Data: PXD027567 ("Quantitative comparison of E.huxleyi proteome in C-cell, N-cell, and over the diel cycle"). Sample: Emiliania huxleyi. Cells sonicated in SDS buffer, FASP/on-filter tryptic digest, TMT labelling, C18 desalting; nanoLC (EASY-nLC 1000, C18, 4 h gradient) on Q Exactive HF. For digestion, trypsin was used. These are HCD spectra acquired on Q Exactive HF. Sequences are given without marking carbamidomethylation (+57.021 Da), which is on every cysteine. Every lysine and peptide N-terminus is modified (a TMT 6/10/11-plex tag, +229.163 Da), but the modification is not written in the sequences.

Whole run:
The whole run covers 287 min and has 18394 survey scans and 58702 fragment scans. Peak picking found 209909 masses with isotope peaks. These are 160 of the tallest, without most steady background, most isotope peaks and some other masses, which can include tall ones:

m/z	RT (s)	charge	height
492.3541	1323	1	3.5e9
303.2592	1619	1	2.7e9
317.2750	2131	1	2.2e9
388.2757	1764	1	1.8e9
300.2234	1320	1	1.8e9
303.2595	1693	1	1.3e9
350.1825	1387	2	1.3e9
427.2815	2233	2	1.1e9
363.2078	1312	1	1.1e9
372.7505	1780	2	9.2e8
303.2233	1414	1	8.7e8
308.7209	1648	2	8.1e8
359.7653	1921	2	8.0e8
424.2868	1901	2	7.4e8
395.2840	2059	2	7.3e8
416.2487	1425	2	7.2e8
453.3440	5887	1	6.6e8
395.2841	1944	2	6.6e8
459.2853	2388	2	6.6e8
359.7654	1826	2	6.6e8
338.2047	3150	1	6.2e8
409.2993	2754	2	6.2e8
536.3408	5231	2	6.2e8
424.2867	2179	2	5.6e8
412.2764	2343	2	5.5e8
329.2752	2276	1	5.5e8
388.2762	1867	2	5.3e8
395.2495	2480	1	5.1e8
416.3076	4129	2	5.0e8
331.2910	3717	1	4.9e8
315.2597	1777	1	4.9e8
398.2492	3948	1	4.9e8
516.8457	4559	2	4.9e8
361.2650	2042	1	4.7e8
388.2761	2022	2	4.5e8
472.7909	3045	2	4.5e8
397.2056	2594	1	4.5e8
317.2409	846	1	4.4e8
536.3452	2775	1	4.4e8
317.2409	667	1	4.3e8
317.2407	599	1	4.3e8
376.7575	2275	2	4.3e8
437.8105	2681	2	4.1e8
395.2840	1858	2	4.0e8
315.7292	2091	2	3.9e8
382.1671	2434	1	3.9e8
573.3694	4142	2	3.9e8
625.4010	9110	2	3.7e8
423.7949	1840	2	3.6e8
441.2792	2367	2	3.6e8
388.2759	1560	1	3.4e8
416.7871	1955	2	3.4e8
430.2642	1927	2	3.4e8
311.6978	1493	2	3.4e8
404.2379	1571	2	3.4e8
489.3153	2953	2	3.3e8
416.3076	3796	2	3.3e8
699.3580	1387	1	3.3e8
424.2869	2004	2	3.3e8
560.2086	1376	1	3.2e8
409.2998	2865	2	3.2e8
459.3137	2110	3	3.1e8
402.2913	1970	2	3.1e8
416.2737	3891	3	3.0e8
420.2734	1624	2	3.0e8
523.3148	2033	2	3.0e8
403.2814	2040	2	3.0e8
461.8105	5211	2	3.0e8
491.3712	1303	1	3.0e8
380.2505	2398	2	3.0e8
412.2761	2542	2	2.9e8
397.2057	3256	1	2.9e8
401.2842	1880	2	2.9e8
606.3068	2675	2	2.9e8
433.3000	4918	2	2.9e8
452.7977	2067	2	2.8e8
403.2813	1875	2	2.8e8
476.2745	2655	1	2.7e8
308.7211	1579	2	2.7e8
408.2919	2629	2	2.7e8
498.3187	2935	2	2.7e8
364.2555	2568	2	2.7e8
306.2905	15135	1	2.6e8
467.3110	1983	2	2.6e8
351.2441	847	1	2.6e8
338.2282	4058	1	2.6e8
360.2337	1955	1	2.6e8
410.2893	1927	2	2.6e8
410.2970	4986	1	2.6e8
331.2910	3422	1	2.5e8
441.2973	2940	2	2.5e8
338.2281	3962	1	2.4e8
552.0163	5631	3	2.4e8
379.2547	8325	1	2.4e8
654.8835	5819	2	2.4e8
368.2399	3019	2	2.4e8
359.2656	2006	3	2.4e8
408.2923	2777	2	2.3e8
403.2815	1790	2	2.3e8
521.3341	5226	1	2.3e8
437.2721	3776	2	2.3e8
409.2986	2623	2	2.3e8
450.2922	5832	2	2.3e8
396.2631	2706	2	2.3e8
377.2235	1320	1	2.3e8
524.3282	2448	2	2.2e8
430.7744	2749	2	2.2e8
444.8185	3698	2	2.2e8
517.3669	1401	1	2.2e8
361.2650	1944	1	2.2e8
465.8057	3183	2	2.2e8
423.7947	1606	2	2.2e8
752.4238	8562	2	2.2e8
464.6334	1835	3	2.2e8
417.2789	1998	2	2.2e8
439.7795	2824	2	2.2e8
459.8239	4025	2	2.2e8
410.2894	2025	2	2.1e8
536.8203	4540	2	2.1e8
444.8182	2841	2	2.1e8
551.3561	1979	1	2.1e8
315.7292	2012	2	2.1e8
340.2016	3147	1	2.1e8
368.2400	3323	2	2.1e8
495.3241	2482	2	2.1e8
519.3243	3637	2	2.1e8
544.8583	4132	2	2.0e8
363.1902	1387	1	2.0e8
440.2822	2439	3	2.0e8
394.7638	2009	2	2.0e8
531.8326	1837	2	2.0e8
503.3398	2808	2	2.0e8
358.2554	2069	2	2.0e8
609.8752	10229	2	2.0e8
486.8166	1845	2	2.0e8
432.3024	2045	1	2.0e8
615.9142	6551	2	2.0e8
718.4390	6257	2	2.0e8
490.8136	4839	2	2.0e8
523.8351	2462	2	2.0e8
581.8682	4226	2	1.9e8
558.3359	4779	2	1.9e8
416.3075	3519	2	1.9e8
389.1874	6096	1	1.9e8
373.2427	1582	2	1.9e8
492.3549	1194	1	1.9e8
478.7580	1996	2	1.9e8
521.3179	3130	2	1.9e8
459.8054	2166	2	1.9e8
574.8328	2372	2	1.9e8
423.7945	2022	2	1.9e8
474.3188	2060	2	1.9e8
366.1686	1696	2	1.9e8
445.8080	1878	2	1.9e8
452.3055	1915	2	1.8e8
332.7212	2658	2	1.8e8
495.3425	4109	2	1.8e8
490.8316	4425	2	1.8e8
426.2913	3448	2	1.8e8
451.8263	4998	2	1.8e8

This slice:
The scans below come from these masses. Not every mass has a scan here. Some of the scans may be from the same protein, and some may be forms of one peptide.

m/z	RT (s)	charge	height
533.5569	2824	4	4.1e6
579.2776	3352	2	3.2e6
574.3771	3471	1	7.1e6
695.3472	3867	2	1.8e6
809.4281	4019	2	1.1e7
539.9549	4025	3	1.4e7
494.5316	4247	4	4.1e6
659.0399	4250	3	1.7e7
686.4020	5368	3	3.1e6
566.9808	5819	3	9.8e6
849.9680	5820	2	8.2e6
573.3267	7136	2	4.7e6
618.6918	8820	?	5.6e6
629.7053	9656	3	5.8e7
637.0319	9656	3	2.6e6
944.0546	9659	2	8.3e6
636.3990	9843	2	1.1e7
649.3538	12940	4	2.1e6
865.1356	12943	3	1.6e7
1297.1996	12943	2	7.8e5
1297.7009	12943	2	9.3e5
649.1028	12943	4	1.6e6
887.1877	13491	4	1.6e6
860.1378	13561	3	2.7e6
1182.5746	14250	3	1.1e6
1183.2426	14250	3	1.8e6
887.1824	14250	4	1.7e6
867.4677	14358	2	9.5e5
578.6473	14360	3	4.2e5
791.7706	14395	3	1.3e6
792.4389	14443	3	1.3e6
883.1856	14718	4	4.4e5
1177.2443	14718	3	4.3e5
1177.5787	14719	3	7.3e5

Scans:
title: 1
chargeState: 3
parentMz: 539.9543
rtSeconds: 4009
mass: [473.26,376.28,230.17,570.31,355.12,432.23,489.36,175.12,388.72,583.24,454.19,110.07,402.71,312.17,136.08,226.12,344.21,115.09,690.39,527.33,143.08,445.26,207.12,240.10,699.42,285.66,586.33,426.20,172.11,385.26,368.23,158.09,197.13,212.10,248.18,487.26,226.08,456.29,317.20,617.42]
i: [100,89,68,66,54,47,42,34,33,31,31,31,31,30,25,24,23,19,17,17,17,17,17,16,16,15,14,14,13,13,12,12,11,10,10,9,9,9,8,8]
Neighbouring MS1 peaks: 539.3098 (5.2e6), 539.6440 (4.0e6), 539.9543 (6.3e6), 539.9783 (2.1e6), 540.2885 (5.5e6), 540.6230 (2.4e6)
Matches:
1. SDPSSPQYAAPLR, probability 99%
Source protein: F-ATPase gamma subunit (ATPase, R1DKU4)
Peak annotations: 175.12 is y1 | 385.26 is y3 | 456.29 is y4 | 527.33 is y5 | 690.39 is y6 | 317.20 is b1 | 432.23 is b2 | 158.09 is y1-NH3 | 368.23 is y3-NH3 | 136.08 is immonium Y | 230.17 is whole tag
Probable co-eluting peptide: NEPPHIIVGTPGR/3 at m/z 539.31, with 473.26 is b2 | 487.26 is y5 | 570.31 is b3 | 586.33 is y6 | 699.42 is y7

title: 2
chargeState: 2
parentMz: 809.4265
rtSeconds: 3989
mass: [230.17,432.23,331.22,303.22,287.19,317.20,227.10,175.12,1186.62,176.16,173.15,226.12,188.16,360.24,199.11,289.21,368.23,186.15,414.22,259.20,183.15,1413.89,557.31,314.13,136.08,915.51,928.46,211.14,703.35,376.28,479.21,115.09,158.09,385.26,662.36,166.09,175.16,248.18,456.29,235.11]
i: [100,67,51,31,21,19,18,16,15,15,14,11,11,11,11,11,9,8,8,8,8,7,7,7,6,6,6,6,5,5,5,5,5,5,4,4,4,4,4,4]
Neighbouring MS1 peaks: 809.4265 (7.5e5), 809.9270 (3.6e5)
The same neutral mass as scan 1, in a different charge state and at about the same time. Shared peaks include scan 1's b1, b2, y1, y3 and y4.
Matches:
1. SDPSSPQYAAPLR, probability 99%
Source protein: F-ATPase gamma subunit (ATPase, R1DKU4)
Peak annotations: 175.12 is y1 | 385.26 is y3 | 456.29 is y4 | 915.51 is y8 | 1186.62 is y11 | 317.20 is b1 | 432.23 is b2 | 703.35 is b5 | 928.46 is b7 | 158.09 is y1-NH3 | 368.23 is y3-NH3 | 414.22 is b2-H2O | 289.21 is a1 | 136.08 is immonium Y | 230.17 is whole tag

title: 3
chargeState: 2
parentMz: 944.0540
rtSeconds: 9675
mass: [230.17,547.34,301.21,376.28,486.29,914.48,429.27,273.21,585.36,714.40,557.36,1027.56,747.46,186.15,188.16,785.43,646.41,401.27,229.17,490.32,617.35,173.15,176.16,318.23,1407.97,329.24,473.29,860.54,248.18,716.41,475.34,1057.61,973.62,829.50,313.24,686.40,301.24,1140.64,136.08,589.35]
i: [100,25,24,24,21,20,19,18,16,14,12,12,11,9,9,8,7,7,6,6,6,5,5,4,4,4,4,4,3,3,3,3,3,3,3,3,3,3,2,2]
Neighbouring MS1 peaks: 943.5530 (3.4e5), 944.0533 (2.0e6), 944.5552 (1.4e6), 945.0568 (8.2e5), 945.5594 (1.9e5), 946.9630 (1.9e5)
Matches:
1. AQGVEAELITVGNK, probability 99%
Source protein: F-ATPase gamma subunit (ATPase, R1DKU4)
Peak annotations: 376.28 is y1 | 490.32 is y2 | 547.34 is y3 | 646.41 is y4 | 747.46 is y5 | 860.54 is y6 | 973.62 is y7 | 301.21 is b1 | 429.27 is b2 | 486.29 is b3 | 585.36 is b4 | 714.40 is b5 | 785.43 is b6 | 914.48 is b7 | 1027.56 is b8 | 1140.64 is b9 | 473.29 is y2-NH3 | 273.21 is a1 | 401.27 is a2 | 557.36 is a4 | 686.40 is a5 | 230.17 is whole tag

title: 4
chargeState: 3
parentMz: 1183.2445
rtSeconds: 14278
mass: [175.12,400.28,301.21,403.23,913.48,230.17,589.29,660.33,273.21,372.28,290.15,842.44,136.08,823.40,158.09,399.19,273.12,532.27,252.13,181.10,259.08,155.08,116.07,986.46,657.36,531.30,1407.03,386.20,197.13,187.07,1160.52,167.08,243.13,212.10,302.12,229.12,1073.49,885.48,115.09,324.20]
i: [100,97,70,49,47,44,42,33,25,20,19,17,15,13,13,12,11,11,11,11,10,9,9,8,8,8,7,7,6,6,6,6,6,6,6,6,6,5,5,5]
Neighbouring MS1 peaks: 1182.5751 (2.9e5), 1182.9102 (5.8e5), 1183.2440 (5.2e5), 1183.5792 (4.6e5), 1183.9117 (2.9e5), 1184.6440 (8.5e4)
Matches:
1. AVPCGQAPTAEM[+15.9949]ATELASELLSSYYAGELDR isolated at M+2, probability 98%
Source protein: F-ATPase gamma subunit (ATPase, R1DKU4)
Peak annotations: 175.12 is y1 | 290.15 is y2 | 403.23 is y3 | 532.27 is y4 | 589.29 is y5 | 660.33 is y6 | 823.40 is y7 | 986.46 is y8 | 1073.49 is y9 | 1160.52 is y10 | 301.21 is b1 | 400.28 is b2 | 657.36 is b4 | 842.44 is b6 | 913.48 is b7 | 158.09 is y1-NH3 | 273.12 is y2-NH3 | 386.20 is y3-NH3 | 273.21 is a1 | 372.28 is a2 | 885.48 is a7 | 187.07 is internal GE | 197.13 is internal VP | 229.12 is internal LD | 243.13 is internal EL | 399.19 is internal PTAE | 136.08 is immonium Y | 230.17 is whole tag

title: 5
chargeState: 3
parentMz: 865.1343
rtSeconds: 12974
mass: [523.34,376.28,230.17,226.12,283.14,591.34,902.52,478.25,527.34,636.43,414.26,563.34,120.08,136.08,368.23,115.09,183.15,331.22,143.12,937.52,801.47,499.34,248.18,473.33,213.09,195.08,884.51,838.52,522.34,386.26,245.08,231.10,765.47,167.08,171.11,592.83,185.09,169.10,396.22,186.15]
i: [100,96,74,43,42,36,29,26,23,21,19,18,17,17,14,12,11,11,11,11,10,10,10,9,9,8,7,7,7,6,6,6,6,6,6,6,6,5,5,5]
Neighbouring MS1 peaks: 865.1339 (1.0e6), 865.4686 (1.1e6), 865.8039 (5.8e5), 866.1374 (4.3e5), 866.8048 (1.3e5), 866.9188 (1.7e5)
Matches:
1. TM[+15.9949]IPLTPQGIETEGDEIFK, probability 99%
Source protein: F-ATPase gamma subunit (ATPase, R1DKU4)
Peak annotations: 376.28 is y1 | 523.34 is y2 | 636.43 is y3 | 765.47 is y4 | 937.52 is y6 | 331.22 is b1 | 478.25 is b2 | 591.34 is b3 | 801.47 is b5 | 902.52 is b6 | 414.26 is b2-CH4SO | 527.34 is b3-CH4SO | 838.52 is b6-CH4SO | 884.51 is b6-H2O | 563.34 is a3 | 143.12 is internal GI-CO | 171.11 is internal GI | 213.09 is internal ET-H2O | 226.12 is internal PQ | 231.10 is internal ET | 245.08 is internal DE | 283.14 is internal PQG | 396.22 is internal PQGI | 120.08 is immonium F | 230.17 is whole tag

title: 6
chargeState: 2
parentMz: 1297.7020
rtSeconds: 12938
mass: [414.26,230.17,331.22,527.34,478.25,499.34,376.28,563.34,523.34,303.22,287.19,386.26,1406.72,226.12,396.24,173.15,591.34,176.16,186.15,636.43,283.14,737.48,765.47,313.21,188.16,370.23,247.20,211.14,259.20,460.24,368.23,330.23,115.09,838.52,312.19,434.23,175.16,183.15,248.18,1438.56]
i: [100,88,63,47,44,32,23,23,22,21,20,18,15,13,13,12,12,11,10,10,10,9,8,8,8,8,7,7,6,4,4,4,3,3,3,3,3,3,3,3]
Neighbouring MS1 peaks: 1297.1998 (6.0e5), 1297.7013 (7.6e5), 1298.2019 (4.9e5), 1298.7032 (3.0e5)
Matches:
1. TM[+15.9949]IPLTPQGIETEGDEIFK isolated at M+1, probability 90%
Source protein: F-ATPase gamma subunit (ATPase, R1DKU4)
Peak annotations: 376.28 is y1 | 523.34 is y2 | 636.43 is y3 | 765.47 is y4 | 331.22 is b1 | 478.25 is b2 | 591.34 is b3 | 414.26 is b2-CH4SO | 460.24 is b2-H2O | 527.34 is b3-CH4SO | 737.48 is b5-CH4SO | 838.52 is b6-CH4SO | 303.22 is a1 | 563.34 is a3 | 283.14 is internal PQG | 312.19 is internal PLT | 230.17 is whole tag

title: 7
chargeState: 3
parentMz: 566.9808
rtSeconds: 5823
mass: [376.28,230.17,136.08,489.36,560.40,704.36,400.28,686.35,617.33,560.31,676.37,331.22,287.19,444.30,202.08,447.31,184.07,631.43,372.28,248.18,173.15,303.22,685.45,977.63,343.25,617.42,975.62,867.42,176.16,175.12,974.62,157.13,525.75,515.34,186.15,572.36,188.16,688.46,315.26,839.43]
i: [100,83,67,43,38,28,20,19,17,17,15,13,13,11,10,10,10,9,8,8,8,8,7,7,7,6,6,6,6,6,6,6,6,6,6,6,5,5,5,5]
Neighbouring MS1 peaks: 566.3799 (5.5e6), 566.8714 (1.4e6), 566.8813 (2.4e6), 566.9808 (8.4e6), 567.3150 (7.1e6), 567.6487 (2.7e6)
Matches:
1. GLCGSYNSAAIK, probability 99%
Source protein: F-ATPase gamma subunit (ATPase, R1DKU4)
Peak annotations: 376.28 is y1 | 489.36 is y2 | 560.40 is y3 | 631.43 is y4 | 287.19 is b1 | 400.28 is b2 | 560.31 is b3 | 617.33 is b4 | 704.36 is b5 | 867.42 is b6 | 686.35 is b5-H2O | 372.28 is a2 | 676.37 is a5 | 839.43 is a6 | 184.07 is internal NS-H2O | 202.08 is internal NS | 136.08 is immonium Y | 230.17 is whole tag

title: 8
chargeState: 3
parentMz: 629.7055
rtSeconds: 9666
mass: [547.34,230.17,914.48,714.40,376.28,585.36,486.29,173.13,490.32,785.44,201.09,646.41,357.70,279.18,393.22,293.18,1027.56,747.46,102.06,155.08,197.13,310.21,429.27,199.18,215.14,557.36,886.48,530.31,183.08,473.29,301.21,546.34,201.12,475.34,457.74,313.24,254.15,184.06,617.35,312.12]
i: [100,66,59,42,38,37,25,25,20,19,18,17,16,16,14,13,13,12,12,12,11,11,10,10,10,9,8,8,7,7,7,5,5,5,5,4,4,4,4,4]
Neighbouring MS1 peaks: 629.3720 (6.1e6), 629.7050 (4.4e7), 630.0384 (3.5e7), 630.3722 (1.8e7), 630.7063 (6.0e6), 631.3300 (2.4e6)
The same neutral mass as scan 3, at another charge and at about the same time. The peaks in common include scan 3's b6, b7, b8, y1, y2, y3, y4 and y5.
Matches:
1. AQGVEAELITVGNK, probability 99%
Source protein: F-ATPase gamma subunit (ATPase, R1DKU4)
Peak annotations: 376.28 is y1 | 490.32 is y2 | 547.34 is y3 | 646.41 is y4 | 747.46 is y5 | 301.21 is b1 | 429.27 is b2 | 486.29 is b3 | 585.36 is b4 | 714.40 is b5 | 785.44 is b6 | 914.48 is b7 | 1027.56 is b8 | 473.29 is y2-NH3 | 530.31 is y3-NH3 | 557.36 is a4 | 886.48 is a7 | 173.13 is internal TV-CO | 183.08 is internal EA-H2O | 197.13 is internal IT-H2O | 201.09 is internal EA | 201.12 is internal TV | 215.14 is internal IT | 102.06 is immonium E | 230.17 is whole tag

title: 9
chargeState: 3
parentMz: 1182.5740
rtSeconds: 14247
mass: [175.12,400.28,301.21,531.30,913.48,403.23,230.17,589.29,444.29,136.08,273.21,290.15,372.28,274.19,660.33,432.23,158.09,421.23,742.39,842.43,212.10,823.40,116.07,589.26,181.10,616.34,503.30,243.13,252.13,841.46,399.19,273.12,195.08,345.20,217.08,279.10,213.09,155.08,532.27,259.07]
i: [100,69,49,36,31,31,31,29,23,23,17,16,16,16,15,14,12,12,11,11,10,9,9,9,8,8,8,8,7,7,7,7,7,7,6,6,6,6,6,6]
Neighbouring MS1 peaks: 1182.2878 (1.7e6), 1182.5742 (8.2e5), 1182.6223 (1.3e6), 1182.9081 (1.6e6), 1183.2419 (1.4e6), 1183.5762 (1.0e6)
Matches:
1. AVPCGQAPTAEM[+15.9949]ATELASELLSSYYAGELDR, probability 90%
Source protein: F-ATPase gamma subunit (ATPase, R1DKU4)
Peak annotations: 175.12 is y1 | 290.15 is y2 | 403.23 is y3 | 532.27 is y4 | 589.29 is y5 | 660.33 is y6 | 823.40 is y7 | 301.21 is b1 | 400.28 is b2 | 842.43 is b6 | 913.48 is b7 | 158.09 is y1-NH3 | 273.12 is y2-NH3 | 273.21 is a1 | 372.28 is a2 | 217.08 is internal SE | 243.13 is internal EL | 399.19 is internal PTAE | 136.08 is immonium Y | 230.17 is whole tag

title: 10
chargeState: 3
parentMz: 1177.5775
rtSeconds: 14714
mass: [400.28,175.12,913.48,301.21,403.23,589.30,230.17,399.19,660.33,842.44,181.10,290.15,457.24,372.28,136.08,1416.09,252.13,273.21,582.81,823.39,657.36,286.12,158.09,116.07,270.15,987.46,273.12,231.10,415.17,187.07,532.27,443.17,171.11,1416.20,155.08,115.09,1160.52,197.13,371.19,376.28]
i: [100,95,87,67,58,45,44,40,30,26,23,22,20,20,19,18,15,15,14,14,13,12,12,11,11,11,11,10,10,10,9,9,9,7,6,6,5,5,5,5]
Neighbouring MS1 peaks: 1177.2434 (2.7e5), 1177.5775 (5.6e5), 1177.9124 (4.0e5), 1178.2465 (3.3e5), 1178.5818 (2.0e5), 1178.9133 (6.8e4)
Matches:
1. AVPCGQAPTAEMATELASELLSSYYAGELDR isolated at M+1, probability 90%
Source protein: F-ATPase gamma subunit (ATPase, R1DKU4)
Peak annotations: 175.12 is y1 | 290.15 is y2 | 403.23 is y3 | 532.27 is y4 | 589.30 is y5 | 660.33 is y6 | 823.39 is y7 | 1160.52 is y10 | 301.21 is b1 | 400.28 is b2 | 657.36 is b4 | 842.44 is b6 | 913.48 is b7 | 158.09 is y1-NH3 | 273.12 is y2-NH3 | 273.21 is a1 | 372.28 is a2 | 187.07 is internal GE | 197.13 is internal VP | 231.10 is internal TE | 252.13 is internal APT-H2O | 270.15 is internal APT | 371.19 is internal AGEL | 399.19 is internal PTAE | 443.17 is internal PCGQ | 136.08 is immonium Y | 230.17 is whole tag

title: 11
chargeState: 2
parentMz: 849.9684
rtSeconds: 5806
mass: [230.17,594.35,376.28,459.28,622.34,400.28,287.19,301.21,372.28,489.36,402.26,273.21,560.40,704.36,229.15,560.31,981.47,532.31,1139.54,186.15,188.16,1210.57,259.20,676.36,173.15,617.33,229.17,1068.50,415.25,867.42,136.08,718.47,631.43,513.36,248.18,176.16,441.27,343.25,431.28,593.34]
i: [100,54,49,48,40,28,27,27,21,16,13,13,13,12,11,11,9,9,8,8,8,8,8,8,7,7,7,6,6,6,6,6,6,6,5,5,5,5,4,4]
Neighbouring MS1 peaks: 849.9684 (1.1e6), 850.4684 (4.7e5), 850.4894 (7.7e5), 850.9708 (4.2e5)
The same neutral mass as scan 7, at another charge and at about the same time. The peaks in common include scan 7's b3, b4, b5, b6, y1, y2, y3 and y4.
Matches:
1. GLCGSYNSAAIK, probability 99%
Source protein: F-ATPase gamma subunit (ATPase, R1DKU4)
Peak annotations: 376.28 is y1 | 489.36 is y2 | 560.40 is y3 | 631.43 is y4 | 718.47 is y5 | 287.19 is b1 | 400.28 is b2 | 560.31 is b3 | 617.33 is b4 | 704.36 is b5 | 867.42 is b6 | 981.47 is b7 | 1068.50 is b8 | 1139.54 is b9 | 1210.57 is b10 | 259.20 is a1 | 372.28 is a2 | 532.31 is a3 | 676.36 is a5 | 136.08 is immonium Y | 230.17 is whole tag

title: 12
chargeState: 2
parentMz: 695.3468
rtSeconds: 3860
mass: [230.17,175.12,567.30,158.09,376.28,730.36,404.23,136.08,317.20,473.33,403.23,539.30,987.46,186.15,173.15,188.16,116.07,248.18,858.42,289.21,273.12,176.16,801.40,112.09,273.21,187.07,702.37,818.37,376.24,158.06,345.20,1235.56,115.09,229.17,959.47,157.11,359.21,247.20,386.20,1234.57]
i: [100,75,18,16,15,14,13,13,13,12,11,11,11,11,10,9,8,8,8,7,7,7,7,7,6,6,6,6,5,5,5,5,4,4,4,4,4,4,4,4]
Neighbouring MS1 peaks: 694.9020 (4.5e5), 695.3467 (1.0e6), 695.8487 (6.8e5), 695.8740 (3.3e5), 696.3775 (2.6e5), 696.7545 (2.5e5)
Matches:
1. SSYYAGELDR, probability 99%
Source protein: F-ATPase gamma subunit (ATPase, R1DKU4)
Peak annotations: 175.12 is y1 | 403.23 is y3 | 317.20 is b1 | 404.23 is b2 | 567.30 is b3 | 730.36 is b4 | 801.40 is b5 | 858.42 is b6 | 987.46 is b7 | 157.11 is y1-H2O | 158.09 is y1-NH3 | 273.12 is y2-NH3 | 386.20 is y3-NH3 | 289.21 is a1 | 376.24 is a2 | 539.30 is a3 | 702.37 is a4 | 959.47 is a7 | 187.07 is internal GE | 112.09 is immonium R-NH3 | 136.08 is immonium Y | 230.17 is whole tag

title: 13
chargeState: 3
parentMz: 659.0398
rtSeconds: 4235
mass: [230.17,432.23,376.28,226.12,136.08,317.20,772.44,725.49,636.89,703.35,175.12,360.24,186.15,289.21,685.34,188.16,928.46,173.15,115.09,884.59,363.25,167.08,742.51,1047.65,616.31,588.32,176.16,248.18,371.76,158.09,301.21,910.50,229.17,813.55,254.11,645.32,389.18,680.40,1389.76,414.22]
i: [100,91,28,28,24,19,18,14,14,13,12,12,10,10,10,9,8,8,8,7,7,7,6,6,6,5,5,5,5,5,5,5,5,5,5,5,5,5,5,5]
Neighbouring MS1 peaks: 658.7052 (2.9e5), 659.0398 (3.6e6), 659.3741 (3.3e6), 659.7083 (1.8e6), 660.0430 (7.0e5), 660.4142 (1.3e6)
Compared with scan 1, the neutral mass is about 357.26 Da heavier. Recurring here: scan 1's b1 and b2. Moved by the same mass: that scan's y3 to 742.51 (y4 here), y4 to 813.55 (y5 here), y5 to 884.59 (y6 here), y6 to 1047.65 (y7 here).
Matches:
1. SDPSSPQYAAPLRK, probability 99%
Source protein: F-ATPase gamma subunit (ATPase, R1DKU4)
Peak annotations: 376.28 is y1 | 742.51 is y4 | 371.76 is y4²⁺ | 813.55 is y5 | 884.59 is y6 | 1047.65 is y7 | 636.89 is y9²⁺ | 680.40 is y10²⁺ | 772.44 is y12²⁺ | 317.20 is b1 | 432.23 is b2 | 616.31 is b4 | 703.35 is b5 | 928.46 is b7 | 725.49 is y4-NH3 | 363.25 is y4-NH3²⁺ | 414.22 is b2-H2O | 685.34 is b5-H2O | 289.21 is a1 | 588.32 is a4 | 226.12 is internal PQ | 389.18 is internal PQY | 136.08 is immonium Y | 230.17 is whole tag

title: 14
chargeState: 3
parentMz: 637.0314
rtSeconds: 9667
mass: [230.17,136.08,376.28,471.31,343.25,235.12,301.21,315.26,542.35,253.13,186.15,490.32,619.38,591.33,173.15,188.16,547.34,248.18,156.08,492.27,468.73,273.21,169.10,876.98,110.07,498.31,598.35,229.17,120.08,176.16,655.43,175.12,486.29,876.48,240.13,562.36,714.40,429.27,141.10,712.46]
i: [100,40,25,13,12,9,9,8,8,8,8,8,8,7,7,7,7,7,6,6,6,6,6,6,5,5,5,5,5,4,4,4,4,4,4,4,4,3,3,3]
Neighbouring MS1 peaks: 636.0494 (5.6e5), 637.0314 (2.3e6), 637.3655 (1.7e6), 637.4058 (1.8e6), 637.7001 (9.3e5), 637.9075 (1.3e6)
Against scan 8, this peptide measures about 21.98 Da heavier. Shared peaks include scan 8's b1, b2, b3, b5, y1, y2 and y3.
Matches:
1. AQGVEAELITVGNK and a sodium ion in place of a proton (+21.982 Da), position not fixed by the fragments, probability 90%
Source protein: F-ATPase gamma subunit (ATPase, R1DKU4)
Peak annotations: 376.28 is y1 | 490.32 is y2 | 547.34 is y3 | 598.35 is y9²⁺ | 301.21 is b1 | 429.27 is b2 | 486.29 is b3 | 714.40 is b5 | 273.21 is a1 | 230.17 is whole tag

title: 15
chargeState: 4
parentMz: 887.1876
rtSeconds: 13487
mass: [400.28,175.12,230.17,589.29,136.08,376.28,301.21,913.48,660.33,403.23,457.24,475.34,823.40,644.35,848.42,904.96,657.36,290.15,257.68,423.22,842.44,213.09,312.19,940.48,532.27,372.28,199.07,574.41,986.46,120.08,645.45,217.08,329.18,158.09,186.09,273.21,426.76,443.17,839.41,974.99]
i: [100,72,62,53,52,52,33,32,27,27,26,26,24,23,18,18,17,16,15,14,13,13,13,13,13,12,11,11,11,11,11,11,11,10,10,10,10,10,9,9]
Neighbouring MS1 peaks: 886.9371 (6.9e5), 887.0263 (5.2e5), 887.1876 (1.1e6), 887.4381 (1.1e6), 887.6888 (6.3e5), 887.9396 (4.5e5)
The same neutral mass as scan 9, in a different charge state, but 13 min earlier. The peaks in common include that scan's b7, y1, y2, y3, y4, y5, y6 and y7.
Matches:
1. AVPCGQAPTAEM[+15.9949]ATELASELLSSYYAGELDR, probability 85%
Source protein: F-ATPase gamma subunit (ATPase, R1DKU4)
Peak annotations: 175.12 is y1 | 290.15 is y2 | 403.23 is y3 | 532.27 is y4 | 589.29 is y5 | 660.33 is y6 | 823.40 is y7 | 986.46 is y8 | 301.21 is b1 | 400.28 is b2 | 657.36 is b4 | 842.44 is b6 | 913.48 is b7 | 158.09 is y1-NH3 | 273.21 is a1 | 372.28 is a2 | 186.09 is internal GQ | 199.07 is internal SE-H2O | 217.08 is internal SE | 443.17 is internal PCGQ | 136.08 is immonium Y | 230.17 is whole tag

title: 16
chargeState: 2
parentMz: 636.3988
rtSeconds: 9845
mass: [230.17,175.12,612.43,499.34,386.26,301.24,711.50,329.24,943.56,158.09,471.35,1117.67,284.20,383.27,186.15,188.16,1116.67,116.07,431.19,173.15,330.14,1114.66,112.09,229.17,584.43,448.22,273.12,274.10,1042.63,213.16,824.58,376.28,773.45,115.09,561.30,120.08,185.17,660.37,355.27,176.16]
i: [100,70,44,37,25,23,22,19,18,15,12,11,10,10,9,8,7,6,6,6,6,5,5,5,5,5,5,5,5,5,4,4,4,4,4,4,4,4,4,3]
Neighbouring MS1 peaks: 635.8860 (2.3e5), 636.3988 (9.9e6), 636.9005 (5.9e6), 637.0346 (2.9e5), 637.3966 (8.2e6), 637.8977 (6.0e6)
Matches:
1. VGLLVITGDR, probability 99%
Source protein: F-ATPase gamma subunit (ATPase, R1DKU4)
Peak annotations: 175.12 is y1 | 448.22 is y4 | 561.30 is y5 | 660.37 is y6 | 773.45 is y7 | 943.56 is y9 | 329.24 is b1 | 386.26 is b2 | 499.34 is b3 | 612.43 is b4 | 711.50 is b5 | 824.58 is b6 | 158.09 is y1-NH3 | 273.12 is y2-NH3 | 330.14 is y3-NH3 | 431.19 is y4-NH3 | 301.24 is a1 | 471.35 is a3 | 584.43 is a4 | 185.17 is internal LV-CO | 213.16 is internal LV | 274.10 is internal TGD | 284.20 is internal GLL | 383.27 is internal GLLV | 112.09 is immonium R-NH3 | 230.17 is whole tag

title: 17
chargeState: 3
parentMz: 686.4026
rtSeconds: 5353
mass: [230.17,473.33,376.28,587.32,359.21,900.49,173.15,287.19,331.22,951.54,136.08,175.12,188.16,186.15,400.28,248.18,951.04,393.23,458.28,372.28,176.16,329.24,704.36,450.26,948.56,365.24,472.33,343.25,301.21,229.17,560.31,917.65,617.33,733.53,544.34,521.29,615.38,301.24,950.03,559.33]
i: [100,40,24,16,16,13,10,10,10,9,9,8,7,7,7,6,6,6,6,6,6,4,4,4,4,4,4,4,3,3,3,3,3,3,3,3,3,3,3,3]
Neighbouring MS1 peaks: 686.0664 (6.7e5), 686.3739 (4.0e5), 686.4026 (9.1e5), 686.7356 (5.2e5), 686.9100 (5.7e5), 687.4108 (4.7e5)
Matches:
1. GLCGSYNSAAIKK isolated at M+1, probability 99%
Source protein: F-ATPase gamma subunit (ATPase, R1DKU4)
Peak annotations: 376.28 is y1 | 733.53 is y2 | 917.65 is y4 | 287.19 is b1 | 400.28 is b2 | 560.31 is b3 | 617.33 is b4 | 704.36 is b5 | 372.28 is a2 | 136.08 is immonium Y | 230.17 is whole tag

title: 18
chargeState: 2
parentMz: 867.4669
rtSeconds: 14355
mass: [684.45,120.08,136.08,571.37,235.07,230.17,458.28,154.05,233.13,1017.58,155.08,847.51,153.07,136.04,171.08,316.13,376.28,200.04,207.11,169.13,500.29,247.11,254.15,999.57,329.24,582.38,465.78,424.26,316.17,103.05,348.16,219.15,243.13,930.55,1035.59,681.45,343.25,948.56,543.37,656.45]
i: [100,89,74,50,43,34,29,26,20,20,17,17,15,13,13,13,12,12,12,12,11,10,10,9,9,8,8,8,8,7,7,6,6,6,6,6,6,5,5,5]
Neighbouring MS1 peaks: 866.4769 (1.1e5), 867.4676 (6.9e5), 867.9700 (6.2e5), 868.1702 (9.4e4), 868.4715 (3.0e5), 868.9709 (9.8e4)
Matches:
1. VELIYTSFVSM[+15.9949]IS, probability 99%
Source protein: F-ATPase gamma subunit (ATPase, R1DKU4)
Peak annotations: 329.24 is b1 | 458.28 is b2 | 571.37 is b3 | 684.45 is b4 | 847.51 is b5 | 948.56 is b6 | 1035.59 is b7 | 348.16 is y3-H2O | 930.55 is b6-H2O | 1017.58 is b7-H2O | 543.37 is a3 | 656.45 is a4 | 235.07 is internal SM[+15.9949] | 243.13 is internal EL | 120.08 is immonium F | 136.08 is immonium Y | 230.17 is whole tag

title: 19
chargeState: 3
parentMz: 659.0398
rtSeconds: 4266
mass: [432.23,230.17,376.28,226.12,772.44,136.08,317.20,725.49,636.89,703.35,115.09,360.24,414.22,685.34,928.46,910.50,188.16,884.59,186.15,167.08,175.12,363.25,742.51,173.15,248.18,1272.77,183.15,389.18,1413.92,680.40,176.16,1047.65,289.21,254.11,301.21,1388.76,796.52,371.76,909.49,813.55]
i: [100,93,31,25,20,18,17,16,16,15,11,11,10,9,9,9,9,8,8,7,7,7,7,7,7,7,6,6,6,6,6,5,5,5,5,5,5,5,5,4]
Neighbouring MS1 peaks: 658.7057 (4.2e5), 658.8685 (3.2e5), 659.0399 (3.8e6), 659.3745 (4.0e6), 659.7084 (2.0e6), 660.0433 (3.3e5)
The same precursor as scan 13. Recurring here: that scan's y4, y4²⁺, y5, y6, y7, y9²⁺, y10²⁺ and y12²⁺.
Matches:
1. SDPSSPQYAAPLRK, probability 99%
Source protein: F-ATPase gamma subunit (ATPase, R1DKU4)
Peak annotations: 376.28 is y1 | 742.51 is y4 | 371.76 is y4²⁺ | 813.55 is y5 | 884.59 is y6 | 1047.65 is y7 | 1272.77 is y9 | 636.89 is y9²⁺ | 680.40 is y10²⁺ | 772.44 is y12²⁺ | 317.20 is b1 | 432.23 is b2 | 703.35 is b5 | 928.46 is b7 | 725.49 is y4-NH3 | 363.25 is y4-NH3²⁺ | 796.52 is y5-NH3 | 414.22 is b2-H2O | 685.34 is b5-H2O | 289.21 is a1 | 226.12 is internal PQ | 389.18 is internal PQY | 136.08 is immonium Y | 230.17 is whole tag

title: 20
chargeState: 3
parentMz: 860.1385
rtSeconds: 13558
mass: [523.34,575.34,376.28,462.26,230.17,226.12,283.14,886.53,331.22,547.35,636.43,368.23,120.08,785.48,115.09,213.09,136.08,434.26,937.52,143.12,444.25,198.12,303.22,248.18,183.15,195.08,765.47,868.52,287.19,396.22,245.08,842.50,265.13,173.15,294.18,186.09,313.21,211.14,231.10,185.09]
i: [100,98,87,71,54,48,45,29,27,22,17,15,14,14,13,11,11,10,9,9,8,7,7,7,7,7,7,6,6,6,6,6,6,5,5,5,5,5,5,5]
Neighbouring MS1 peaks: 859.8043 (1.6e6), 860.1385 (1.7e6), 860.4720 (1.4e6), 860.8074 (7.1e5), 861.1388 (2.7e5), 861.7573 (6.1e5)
Matches:
1. TMIPLTPQGIETEGDEIFK isolated at M+1, probability 99%
Source protein: F-ATPase gamma subunit (ATPase, R1DKU4)
Peak annotations: 376.28 is y1 | 523.34 is y2 | 636.43 is y3 | 765.47 is y4 | 937.52 is y6 | 331.22 is b1 | 462.26 is b2 | 575.34 is b3 | 785.48 is b5 | 886.53 is b6 | 444.25 is b2-H2O | 868.52 is b6-H2O | 303.22 is a1 | 434.26 is a2 | 547.35 is a3 | 183.15 is internal IP-CO | 186.09 is internal QG | 198.12 is internal PQ-CO | 211.14 is internal IP | 213.09 is internal ET-H2O | 226.12 is internal PQ | 231.10 is internal ET | 245.08 is internal DE | 283.14 is internal PQG | 396.22 is internal PQGI | 120.08 is immonium F | 230.17 is whole tag

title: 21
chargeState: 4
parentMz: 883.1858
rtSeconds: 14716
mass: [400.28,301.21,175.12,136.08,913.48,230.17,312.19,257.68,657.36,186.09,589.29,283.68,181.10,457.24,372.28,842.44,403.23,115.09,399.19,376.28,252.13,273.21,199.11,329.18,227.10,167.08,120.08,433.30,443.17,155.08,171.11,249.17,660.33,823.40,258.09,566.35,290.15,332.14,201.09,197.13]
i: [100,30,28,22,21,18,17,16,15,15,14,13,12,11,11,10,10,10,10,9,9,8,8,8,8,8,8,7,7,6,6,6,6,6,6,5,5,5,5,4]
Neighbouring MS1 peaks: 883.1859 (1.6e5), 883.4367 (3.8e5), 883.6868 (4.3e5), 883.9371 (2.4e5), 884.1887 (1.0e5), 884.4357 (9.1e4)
Against scan 9, this peptide measures about 15.99 Da lighter. The peaks in common include that scan's b6, b7, y1, y2, y3, y5, y6 and y7.
Matches:
1. AVPCGQAPTAEMATELASELLSSYYAGELDR, probability 90%
Source protein: F-ATPase gamma subunit (ATPase, R1DKU4)
Peak annotations: 175.12 is y1 | 290.15 is y2 | 403.23 is y3 | 589.29 is y5 | 660.33 is y6 | 823.40 is y7 | 301.21 is b1 | 400.28 is b2 | 657.36 is b4 | 842.44 is b6 | 913.48 is b7 | 273.21 is a1 | 372.28 is a2 | 171.11 is internal PT-CO | 181.10 is internal PT-H2O | 186.09 is internal GQ | 197.13 is internal VP | 199.11 is internal PT | 201.09 is internal AE | 258.09 is internal PC | 399.19 is internal PTAE | 443.17 is internal PCGQ | 136.08 is immonium Y | 230.17 is whole tag

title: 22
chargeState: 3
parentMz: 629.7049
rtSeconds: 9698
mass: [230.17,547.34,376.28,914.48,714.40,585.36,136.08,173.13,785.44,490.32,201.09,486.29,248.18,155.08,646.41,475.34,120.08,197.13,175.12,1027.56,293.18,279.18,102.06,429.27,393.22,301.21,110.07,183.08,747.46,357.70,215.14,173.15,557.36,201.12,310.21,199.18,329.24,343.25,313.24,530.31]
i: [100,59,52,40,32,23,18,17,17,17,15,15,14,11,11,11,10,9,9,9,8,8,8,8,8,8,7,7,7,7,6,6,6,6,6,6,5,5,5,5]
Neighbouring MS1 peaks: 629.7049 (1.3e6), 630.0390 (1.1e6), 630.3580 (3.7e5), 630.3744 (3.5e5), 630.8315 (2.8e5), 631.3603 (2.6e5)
Same neutral mass as scan 3, in a different charge state and at about the same time. Recurring here: scan 3's b6, b7, b8, y1, y2, y3, y4 and y5.
Matches:
1. AQGVEAELITVGNK, probability 99%
Source protein: F-ATPase gamma subunit (ATPase, R1DKU4)
Peak annotations: 376.28 is y1 | 490.32 is y2 | 547.34 is y3 | 646.41 is y4 | 747.46 is y5 | 301.21 is b1 | 429.27 is b2 | 486.29 is b3 | 585.36 is b4 | 714.40 is b5 | 785.44 is b6 | 914.48 is b7 | 1027.56 is b8 | 530.31 is y3-NH3 | 557.36 is a4 | 173.13 is internal TV-CO | 183.08 is internal EA-H2O | 197.13 is internal IT-H2O | 201.09 is internal EA | 201.12 is internal TV | 215.14 is internal IT | 102.06 is immonium E | 230.17 is whole tag

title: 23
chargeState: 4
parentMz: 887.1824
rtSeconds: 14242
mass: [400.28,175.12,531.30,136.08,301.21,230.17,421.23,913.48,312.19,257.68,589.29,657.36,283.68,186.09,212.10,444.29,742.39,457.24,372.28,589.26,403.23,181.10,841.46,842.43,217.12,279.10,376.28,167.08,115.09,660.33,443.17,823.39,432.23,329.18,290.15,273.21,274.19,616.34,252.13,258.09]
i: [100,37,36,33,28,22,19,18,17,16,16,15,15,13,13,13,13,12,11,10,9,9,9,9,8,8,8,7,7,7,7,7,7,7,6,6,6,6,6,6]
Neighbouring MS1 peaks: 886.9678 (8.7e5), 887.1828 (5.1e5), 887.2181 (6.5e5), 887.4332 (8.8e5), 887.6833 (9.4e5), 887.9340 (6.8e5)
Same neutral mass as scan 9, in a different charge state and at about the same time. Shared peaks include scan 9's b6, b7, y1, y2, y3, y5, y6 and y7.
Matches:
1. AVPCGQAPTAEM[+15.9949]ATELASELLSSYYAGELDR, probability 90%
Source protein: F-ATPase gamma subunit (ATPase, R1DKU4)
Peak annotations: 175.12 is y1 | 290.15 is y2 | 403.23 is y3 | 589.29 is y5 | 660.33 is y6 | 823.39 is y7 | 301.21 is b1 | 400.28 is b2 | 657.36 is b4 | 842.43 is b6 | 913.48 is b7 | 273.21 is a1 | 372.28 is a2 | 186.09 is internal GQ | 258.09 is internal PC | 443.17 is internal PCGQ | 136.08 is immonium Y | 230.17 is whole tag

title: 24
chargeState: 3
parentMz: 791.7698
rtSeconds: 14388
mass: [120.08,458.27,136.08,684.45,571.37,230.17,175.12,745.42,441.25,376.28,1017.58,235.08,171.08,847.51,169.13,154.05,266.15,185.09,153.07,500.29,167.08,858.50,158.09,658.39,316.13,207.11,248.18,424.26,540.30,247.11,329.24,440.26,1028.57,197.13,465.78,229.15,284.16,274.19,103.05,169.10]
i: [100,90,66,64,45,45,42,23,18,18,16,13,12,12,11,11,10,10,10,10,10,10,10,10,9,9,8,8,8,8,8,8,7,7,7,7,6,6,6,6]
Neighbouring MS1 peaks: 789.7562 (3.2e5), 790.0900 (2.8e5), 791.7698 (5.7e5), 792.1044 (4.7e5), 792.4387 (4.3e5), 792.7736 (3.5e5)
Relative to scan 18, this peptide measures about 639.37 Da heavier. Shared peaks include that scan's b1, b3, b4 and b5.
Matches:
1. VELIYTSFVSM[+15.9949]ISSIPSVR, probability 98%
Source protein: F-ATPase gamma subunit (ATPase, R1DKU4)
Peak annotations: 175.12 is y1 | 274.19 is y2 | 458.27 is y4 | 658.39 is y6 | 745.42 is y7 | 858.50 is y8 | 329.24 is b1 | 571.37 is b3 | 684.45 is b4 | 847.51 is b5 | 158.09 is y1-NH3 | 440.26 is y4-H2O | 441.25 is y4-NH3 | 1028.57 is y10-CH4SO | 1017.58 is b7-H2O | 167.08 is internal PS-H2O | 185.09 is internal PS | 235.08 is internal SM[+15.9949] | 266.15 is internal PSV-H2O | 284.16 is internal PSV | 120.08 is immonium F | 136.08 is immonium Y | 230.17 is whole tag

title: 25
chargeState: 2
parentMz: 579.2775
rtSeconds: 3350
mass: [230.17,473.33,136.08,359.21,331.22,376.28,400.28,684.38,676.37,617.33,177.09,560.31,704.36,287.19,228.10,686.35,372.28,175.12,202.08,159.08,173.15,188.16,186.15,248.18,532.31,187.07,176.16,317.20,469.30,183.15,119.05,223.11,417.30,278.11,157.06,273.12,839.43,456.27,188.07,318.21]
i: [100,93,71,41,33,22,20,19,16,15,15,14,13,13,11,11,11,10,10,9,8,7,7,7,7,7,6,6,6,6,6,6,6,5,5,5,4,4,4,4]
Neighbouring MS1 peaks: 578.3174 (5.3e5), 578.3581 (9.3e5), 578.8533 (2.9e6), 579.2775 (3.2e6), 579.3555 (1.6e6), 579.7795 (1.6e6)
Compared with scan 7, the neutral mass is about 541.38 Da lighter. Shared peaks include scan 7's b1, b2, b3, b4 and b5.
Matches:
1. GLCGSYNSA, probability 99%
Source protein: F-ATPase gamma subunit (ATPase, R1DKU4)
Peak annotations: 177.09 is y2 | 287.19 is b1 | 400.28 is b2 | 560.31 is b3 | 617.33 is b4 | 704.36 is b5 | 159.08 is y2-H2O | 273.12 is y3-H2O | 686.35 is b5-H2O | 372.28 is a2 | 532.31 is a3 | 676.37 is a5 | 136.08 is immonium Y | 230.17 is whole tag

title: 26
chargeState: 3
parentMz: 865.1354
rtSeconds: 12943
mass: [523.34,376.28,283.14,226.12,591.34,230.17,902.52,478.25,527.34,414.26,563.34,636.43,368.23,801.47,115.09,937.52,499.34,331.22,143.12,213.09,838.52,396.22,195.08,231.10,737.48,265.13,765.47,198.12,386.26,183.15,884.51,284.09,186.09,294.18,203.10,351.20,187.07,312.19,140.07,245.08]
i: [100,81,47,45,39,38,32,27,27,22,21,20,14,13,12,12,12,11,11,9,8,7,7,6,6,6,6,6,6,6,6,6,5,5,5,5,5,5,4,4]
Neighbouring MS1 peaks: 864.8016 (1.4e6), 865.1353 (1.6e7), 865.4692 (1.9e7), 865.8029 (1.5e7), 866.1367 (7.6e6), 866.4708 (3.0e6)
Same precursor as scan 5. Recurring here: scan 5's b3, b5, b6, y1, y2, y3, y4 and y6.
Matches:
1. TM[+15.9949]IPLTPQGIETEGDEIFK, probability 99%
Source protein: F-ATPase gamma subunit (ATPase, R1DKU4)
Peak annotations: 376.28 is y1 | 523.34 is y2 | 636.43 is y3 | 765.47 is y4 | 937.52 is y6 | 331.22 is b1 | 478.25 is b2 | 591.34 is b3 | 801.47 is b5 | 902.52 is b6 | 414.26 is b2-CH4SO | 527.34 is b3-CH4SO | 737.48 is b5-CH4SO | 838.52 is b6-CH4SO | 884.51 is b6-H2O | 563.34 is a3 | 186.09 is internal QG | 187.07 is internal EG | 198.12 is internal PQ-CO | 203.10 is internal ET-CO | 213.09 is internal ET-H2O | 226.12 is internal PQ | 231.10 is internal ET | 245.08 is internal DE | 283.14 is internal PQG | 294.18 is internal PLT-H2O | 312.19 is internal PLT | 396.22 is internal PQGI | 230.17 is whole tag

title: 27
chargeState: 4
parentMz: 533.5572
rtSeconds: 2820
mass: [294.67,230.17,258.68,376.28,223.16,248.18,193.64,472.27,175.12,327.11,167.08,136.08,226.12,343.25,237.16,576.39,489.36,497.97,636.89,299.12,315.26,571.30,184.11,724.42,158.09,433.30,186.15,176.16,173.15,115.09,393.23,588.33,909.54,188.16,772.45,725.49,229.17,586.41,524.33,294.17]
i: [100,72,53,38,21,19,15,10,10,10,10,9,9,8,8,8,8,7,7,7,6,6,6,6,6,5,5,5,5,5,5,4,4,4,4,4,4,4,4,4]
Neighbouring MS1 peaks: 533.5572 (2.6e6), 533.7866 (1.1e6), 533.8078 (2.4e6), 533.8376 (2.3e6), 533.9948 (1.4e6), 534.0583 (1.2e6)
Relative to scan 13, this peptide measures about 156.10 Da heavier. Shared peaks include that scan's y1, y9²⁺ and y12²⁺. Moved by the same mass: that scan's b2 to 588.33 (b3 here).
Matches:
1. RSDPSSPQYAAPLRK, probability 95%
Source protein: F-ATPase gamma subunit (ATPase, R1DKU4)
Peak annotations: 376.28 is y1 | 524.33 is y7²⁺ | 636.89 is y9²⁺ | 772.45 is y12²⁺ | 193.64 is b1²⁺ | 237.16 is b2²⁺ | 588.33 is b3 | 294.67 is b3²⁺ | 725.49 is y4-NH3 | 571.30 is b3-NH3 | 226.12 is internal PQ | 136.08 is immonium Y | 230.17 is whole tag

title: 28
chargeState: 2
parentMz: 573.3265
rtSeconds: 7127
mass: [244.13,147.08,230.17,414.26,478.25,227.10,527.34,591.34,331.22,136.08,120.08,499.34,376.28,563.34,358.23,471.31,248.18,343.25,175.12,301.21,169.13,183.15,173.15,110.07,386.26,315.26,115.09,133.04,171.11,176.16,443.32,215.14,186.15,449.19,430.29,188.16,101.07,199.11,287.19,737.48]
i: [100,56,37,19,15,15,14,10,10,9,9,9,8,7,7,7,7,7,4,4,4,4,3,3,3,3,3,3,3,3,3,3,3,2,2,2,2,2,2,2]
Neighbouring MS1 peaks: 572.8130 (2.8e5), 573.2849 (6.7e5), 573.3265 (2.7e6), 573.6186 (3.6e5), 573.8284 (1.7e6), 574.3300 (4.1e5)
Against scan 5, this peptide measures about 1447.74 Da lighter. Shared peaks include that scan's b1, b2 and b3.
Matches:
1. TM[+15.9949]IPLTPQ, probability 98%
Source protein: F-ATPase gamma subunit (ATPase, R1DKU4)
Peak annotations: 147.08 is y1 | 244.13 is y2 | 331.22 is b1 | 478.25 is b2 | 591.34 is b3 | 227.10 is y2-NH3 | 414.26 is b2-CH4SO | 527.34 is b3-CH4SO | 737.48 is b5-CH4SO | 563.34 is a3 | 171.11 is internal TP-CO | 199.11 is internal TP | 215.14 is internal LT | 101.07 is immonium Q | 230.17 is whole tag

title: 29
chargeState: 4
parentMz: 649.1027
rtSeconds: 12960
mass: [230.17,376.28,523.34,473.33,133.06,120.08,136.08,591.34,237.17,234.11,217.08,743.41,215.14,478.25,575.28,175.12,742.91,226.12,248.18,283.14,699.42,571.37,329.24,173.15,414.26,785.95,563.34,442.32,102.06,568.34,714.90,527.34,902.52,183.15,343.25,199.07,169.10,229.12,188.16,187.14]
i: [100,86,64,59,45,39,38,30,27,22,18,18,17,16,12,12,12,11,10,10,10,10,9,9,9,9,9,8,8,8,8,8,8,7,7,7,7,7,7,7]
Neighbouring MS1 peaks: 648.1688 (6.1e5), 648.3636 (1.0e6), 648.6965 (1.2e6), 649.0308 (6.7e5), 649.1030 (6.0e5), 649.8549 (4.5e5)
The same neutral mass as scan 5, at another charge and at about the same time. Recurring here: that scan's b2, b3, b6, y1 and y2.
Matches:
1. TM[+15.9949]IPLTPQGIETEGDEIFK, probability 90%
Source protein: F-ATPase gamma subunit (ATPase, R1DKU4)
Peak annotations: 376.28 is y1 | 523.34 is y2 | 478.25 is b2 | 591.34 is b3 | 902.52 is b6 | 414.26 is b2-CH4SO | 527.34 is b3-CH4SO | 563.34 is a3 | 283.14 is internal PQG | 102.06 is immonium E | 120.08 is immonium F | 230.17 is whole tag

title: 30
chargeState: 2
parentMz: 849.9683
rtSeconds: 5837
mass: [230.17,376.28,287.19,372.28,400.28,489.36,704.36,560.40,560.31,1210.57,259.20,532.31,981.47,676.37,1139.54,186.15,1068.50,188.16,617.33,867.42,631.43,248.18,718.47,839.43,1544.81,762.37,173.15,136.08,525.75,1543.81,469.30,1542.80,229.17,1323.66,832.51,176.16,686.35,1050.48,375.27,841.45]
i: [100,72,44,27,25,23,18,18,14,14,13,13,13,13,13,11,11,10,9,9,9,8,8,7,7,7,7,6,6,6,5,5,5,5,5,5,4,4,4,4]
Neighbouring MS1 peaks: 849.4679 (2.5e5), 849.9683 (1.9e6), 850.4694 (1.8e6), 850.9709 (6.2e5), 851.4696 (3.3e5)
Same precursor as scan 11. Recurring here: that scan's b8, b9, b10, y1, y2, y3, y4 and y5.
Matches:
1. GLCGSYNSAAIK, probability 99%
Source protein: F-ATPase gamma subunit (ATPase, R1DKU4)
Peak annotations: 376.28 is y1 | 489.36 is y2 | 560.40 is y3 | 631.43 is y4 | 718.47 is y5 | 832.51 is y6 | 287.19 is b1 | 400.28 is b2 | 560.31 is b3 | 617.33 is b4 | 704.36 is b5 | 867.42 is b6 | 981.47 is b7 | 1068.50 is b8 | 1139.54 is b9 | 1210.57 is b10 | 1323.66 is b11 | 686.35 is b5-H2O | 1050.48 is b8-H2O | 259.20 is a1 | 372.28 is a2 | 532.31 is a3 | 676.37 is a5 | 839.43 is a6 | 841.45 is prec-NH3²⁺ | 136.08 is immonium Y | 230.17 is whole tag

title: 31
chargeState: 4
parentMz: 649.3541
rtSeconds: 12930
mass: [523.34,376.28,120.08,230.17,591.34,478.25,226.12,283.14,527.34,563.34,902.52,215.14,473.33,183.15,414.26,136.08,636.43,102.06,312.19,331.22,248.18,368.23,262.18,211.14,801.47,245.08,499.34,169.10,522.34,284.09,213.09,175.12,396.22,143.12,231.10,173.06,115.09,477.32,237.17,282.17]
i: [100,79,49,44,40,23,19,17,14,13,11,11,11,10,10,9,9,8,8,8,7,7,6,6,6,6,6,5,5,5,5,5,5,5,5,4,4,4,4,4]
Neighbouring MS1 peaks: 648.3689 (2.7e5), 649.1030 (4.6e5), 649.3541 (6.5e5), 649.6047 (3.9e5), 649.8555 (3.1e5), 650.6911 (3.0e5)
Matches:
1. TM[+15.9949]IPLTPQGIETEGDEIFK isolated at M+1, probability 90%
Source protein: F-ATPase gamma subunit (ATPase, R1DKU4)
Peak annotations: 376.28 is y1 | 523.34 is y2 | 262.18 is y2²⁺ | 636.43 is y3 | 331.22 is b1 | 478.25 is b2 | 591.34 is b3 | 801.47 is b5 | 902.52 is b6 | 414.26 is b2-CH4SO | 527.34 is b3-CH4SO | 563.34 is a3 | 173.06 is internal GD | 183.15 is internal IP-CO | 211.14 is internal IP | 213.09 is internal ET-H2O | 215.14 is internal LT | 226.12 is internal PQ | 231.10 is internal ET | 245.08 is internal DE | 283.14 is internal PQG | 312.19 is internal PLT | 396.22 is internal PQGI | 102.06 is immonium E | 120.08 is immonium F | 230.17 is whole tag

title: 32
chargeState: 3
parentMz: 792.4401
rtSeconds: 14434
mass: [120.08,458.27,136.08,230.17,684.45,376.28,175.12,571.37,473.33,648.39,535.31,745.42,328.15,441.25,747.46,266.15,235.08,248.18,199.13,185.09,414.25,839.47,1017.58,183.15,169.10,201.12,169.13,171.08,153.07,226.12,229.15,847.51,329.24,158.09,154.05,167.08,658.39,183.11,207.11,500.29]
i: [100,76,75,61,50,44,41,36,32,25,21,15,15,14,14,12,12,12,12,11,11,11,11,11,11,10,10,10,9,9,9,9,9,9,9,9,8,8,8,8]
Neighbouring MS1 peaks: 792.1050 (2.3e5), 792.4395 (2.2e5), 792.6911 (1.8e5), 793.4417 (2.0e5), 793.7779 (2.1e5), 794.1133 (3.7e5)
Matches:
1. VELIYTSFVSM[+15.9949]ISSIPSVR isolated at M+2, probability 90%
Source protein: F-ATPase gamma subunit (ATPase, R1DKU4)
Peak annotations: 175.12 is y1 | 458.27 is y4 | 658.39 is y6 | 745.42 is y7 | 329.24 is b1 | 571.37 is b3 | 684.45 is b4 | 847.51 is b5 | 158.09 is y1-NH3 | 441.25 is y4-NH3 | 1017.58 is b7-H2O | 167.08 is internal PS-H2O | 183.11 is internal IS-H2O | 185.09 is internal PS | 201.12 is internal IS | 235.08 is internal SM[+15.9949] | 120.08 is immonium F | 136.08 is immonium Y | 230.17 is whole tag

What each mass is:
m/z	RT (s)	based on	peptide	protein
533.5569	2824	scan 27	RSDPSSPQYAAPLRK	ATPase
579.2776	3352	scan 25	GLCGSYNSA	ATPase
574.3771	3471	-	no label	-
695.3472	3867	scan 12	SSYYAGELDR	ATPase
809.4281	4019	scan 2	SDPSSPQYAAPLR	ATPase
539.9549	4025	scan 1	SDPSSPQYAAPLR	ATPase
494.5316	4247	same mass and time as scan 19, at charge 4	SDPSSPQYAAPLRK	ATPase
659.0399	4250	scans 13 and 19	SDPSSPQYAAPLRK	ATPase
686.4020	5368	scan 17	GLCGSYNSAAIKK isolated at M+1	ATPase
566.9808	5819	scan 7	GLCGSYNSAAIK	ATPase
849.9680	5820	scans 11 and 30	GLCGSYNSAAIK	ATPase
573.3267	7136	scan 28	TM[+15.9949]IPLTPQ	ATPase
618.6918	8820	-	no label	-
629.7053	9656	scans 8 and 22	AQGVEAELITVGNK	ATPase
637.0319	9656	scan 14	AQGVEAELITVGNK + a sodium ion in place of a proton (+21.982 Da) (site open)	ATPase
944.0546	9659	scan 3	AQGVEAELITVGNK	ATPase
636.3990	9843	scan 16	VGLLVITGDR	ATPase
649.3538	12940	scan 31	TM[+15.9949]IPLTPQGIETEGDEIFK isolated at M+1	ATPase
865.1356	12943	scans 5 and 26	TM[+15.9949]IPLTPQGIETEGDEIFK	ATPase
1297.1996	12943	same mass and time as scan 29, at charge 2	TM[+15.9949]IPLTPQGIETEGDEIFK	ATPase
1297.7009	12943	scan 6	TM[+15.9949]IPLTPQGIETEGDEIFK isolated at M+1	ATPase
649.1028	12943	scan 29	TM[+15.9949]IPLTPQGIETEGDEIFK	ATPase
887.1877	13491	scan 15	AVPCGQAPTAEM[+15.9949]ATELASELLSSYYAGELDR	ATPase
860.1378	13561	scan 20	TMIPLTPQGIETEGDEIFK isolated at M+1	ATPase
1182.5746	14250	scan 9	AVPCGQAPTAEM[+15.9949]ATELASELLSSYYAGELDR	ATPase
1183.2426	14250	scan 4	AVPCGQAPTAEM[+15.9949]ATELASELLSSYYAGELDR isolated at M+2	ATPase
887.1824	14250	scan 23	AVPCGQAPTAEM[+15.9949]ATELASELLSSYYAGELDR	ATPase
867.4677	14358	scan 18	VELIYTSFVSM[+15.9949]IS	ATPase
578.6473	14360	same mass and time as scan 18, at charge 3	VELIYTSFVSM[+15.9949]IS	ATPase
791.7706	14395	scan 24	VELIYTSFVSM[+15.9949]ISSIPSVR	ATPase
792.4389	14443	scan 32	VELIYTSFVSM[+15.9949]ISSIPSVR isolated at M+2	ATPase
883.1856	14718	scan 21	AVPCGQAPTAEMATELASELLSSYYAGELDR	ATPase
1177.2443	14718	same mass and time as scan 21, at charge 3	AVPCGQAPTAEMATELASELLSSYYAGELDR	ATPase
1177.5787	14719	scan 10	AVPCGQAPTAEMATELASELLSSYYAGELDR isolated at M+1	ATPase

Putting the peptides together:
- Scans 1, 2, 3, 4, 5, 6, 7, 8, 9, 10, 11, 12, 13, 14, 15, 16, 17, 18, 19, 20, 21, 22, 23, 24, 25, 26, 27, 28, 29, 30, 31 and 32: 14 peptides of F-ATPase gamma subunit (ATPase, R1DKU4). These scans cover residues 115-137, 147-160 and 168-251 of its 359 residues.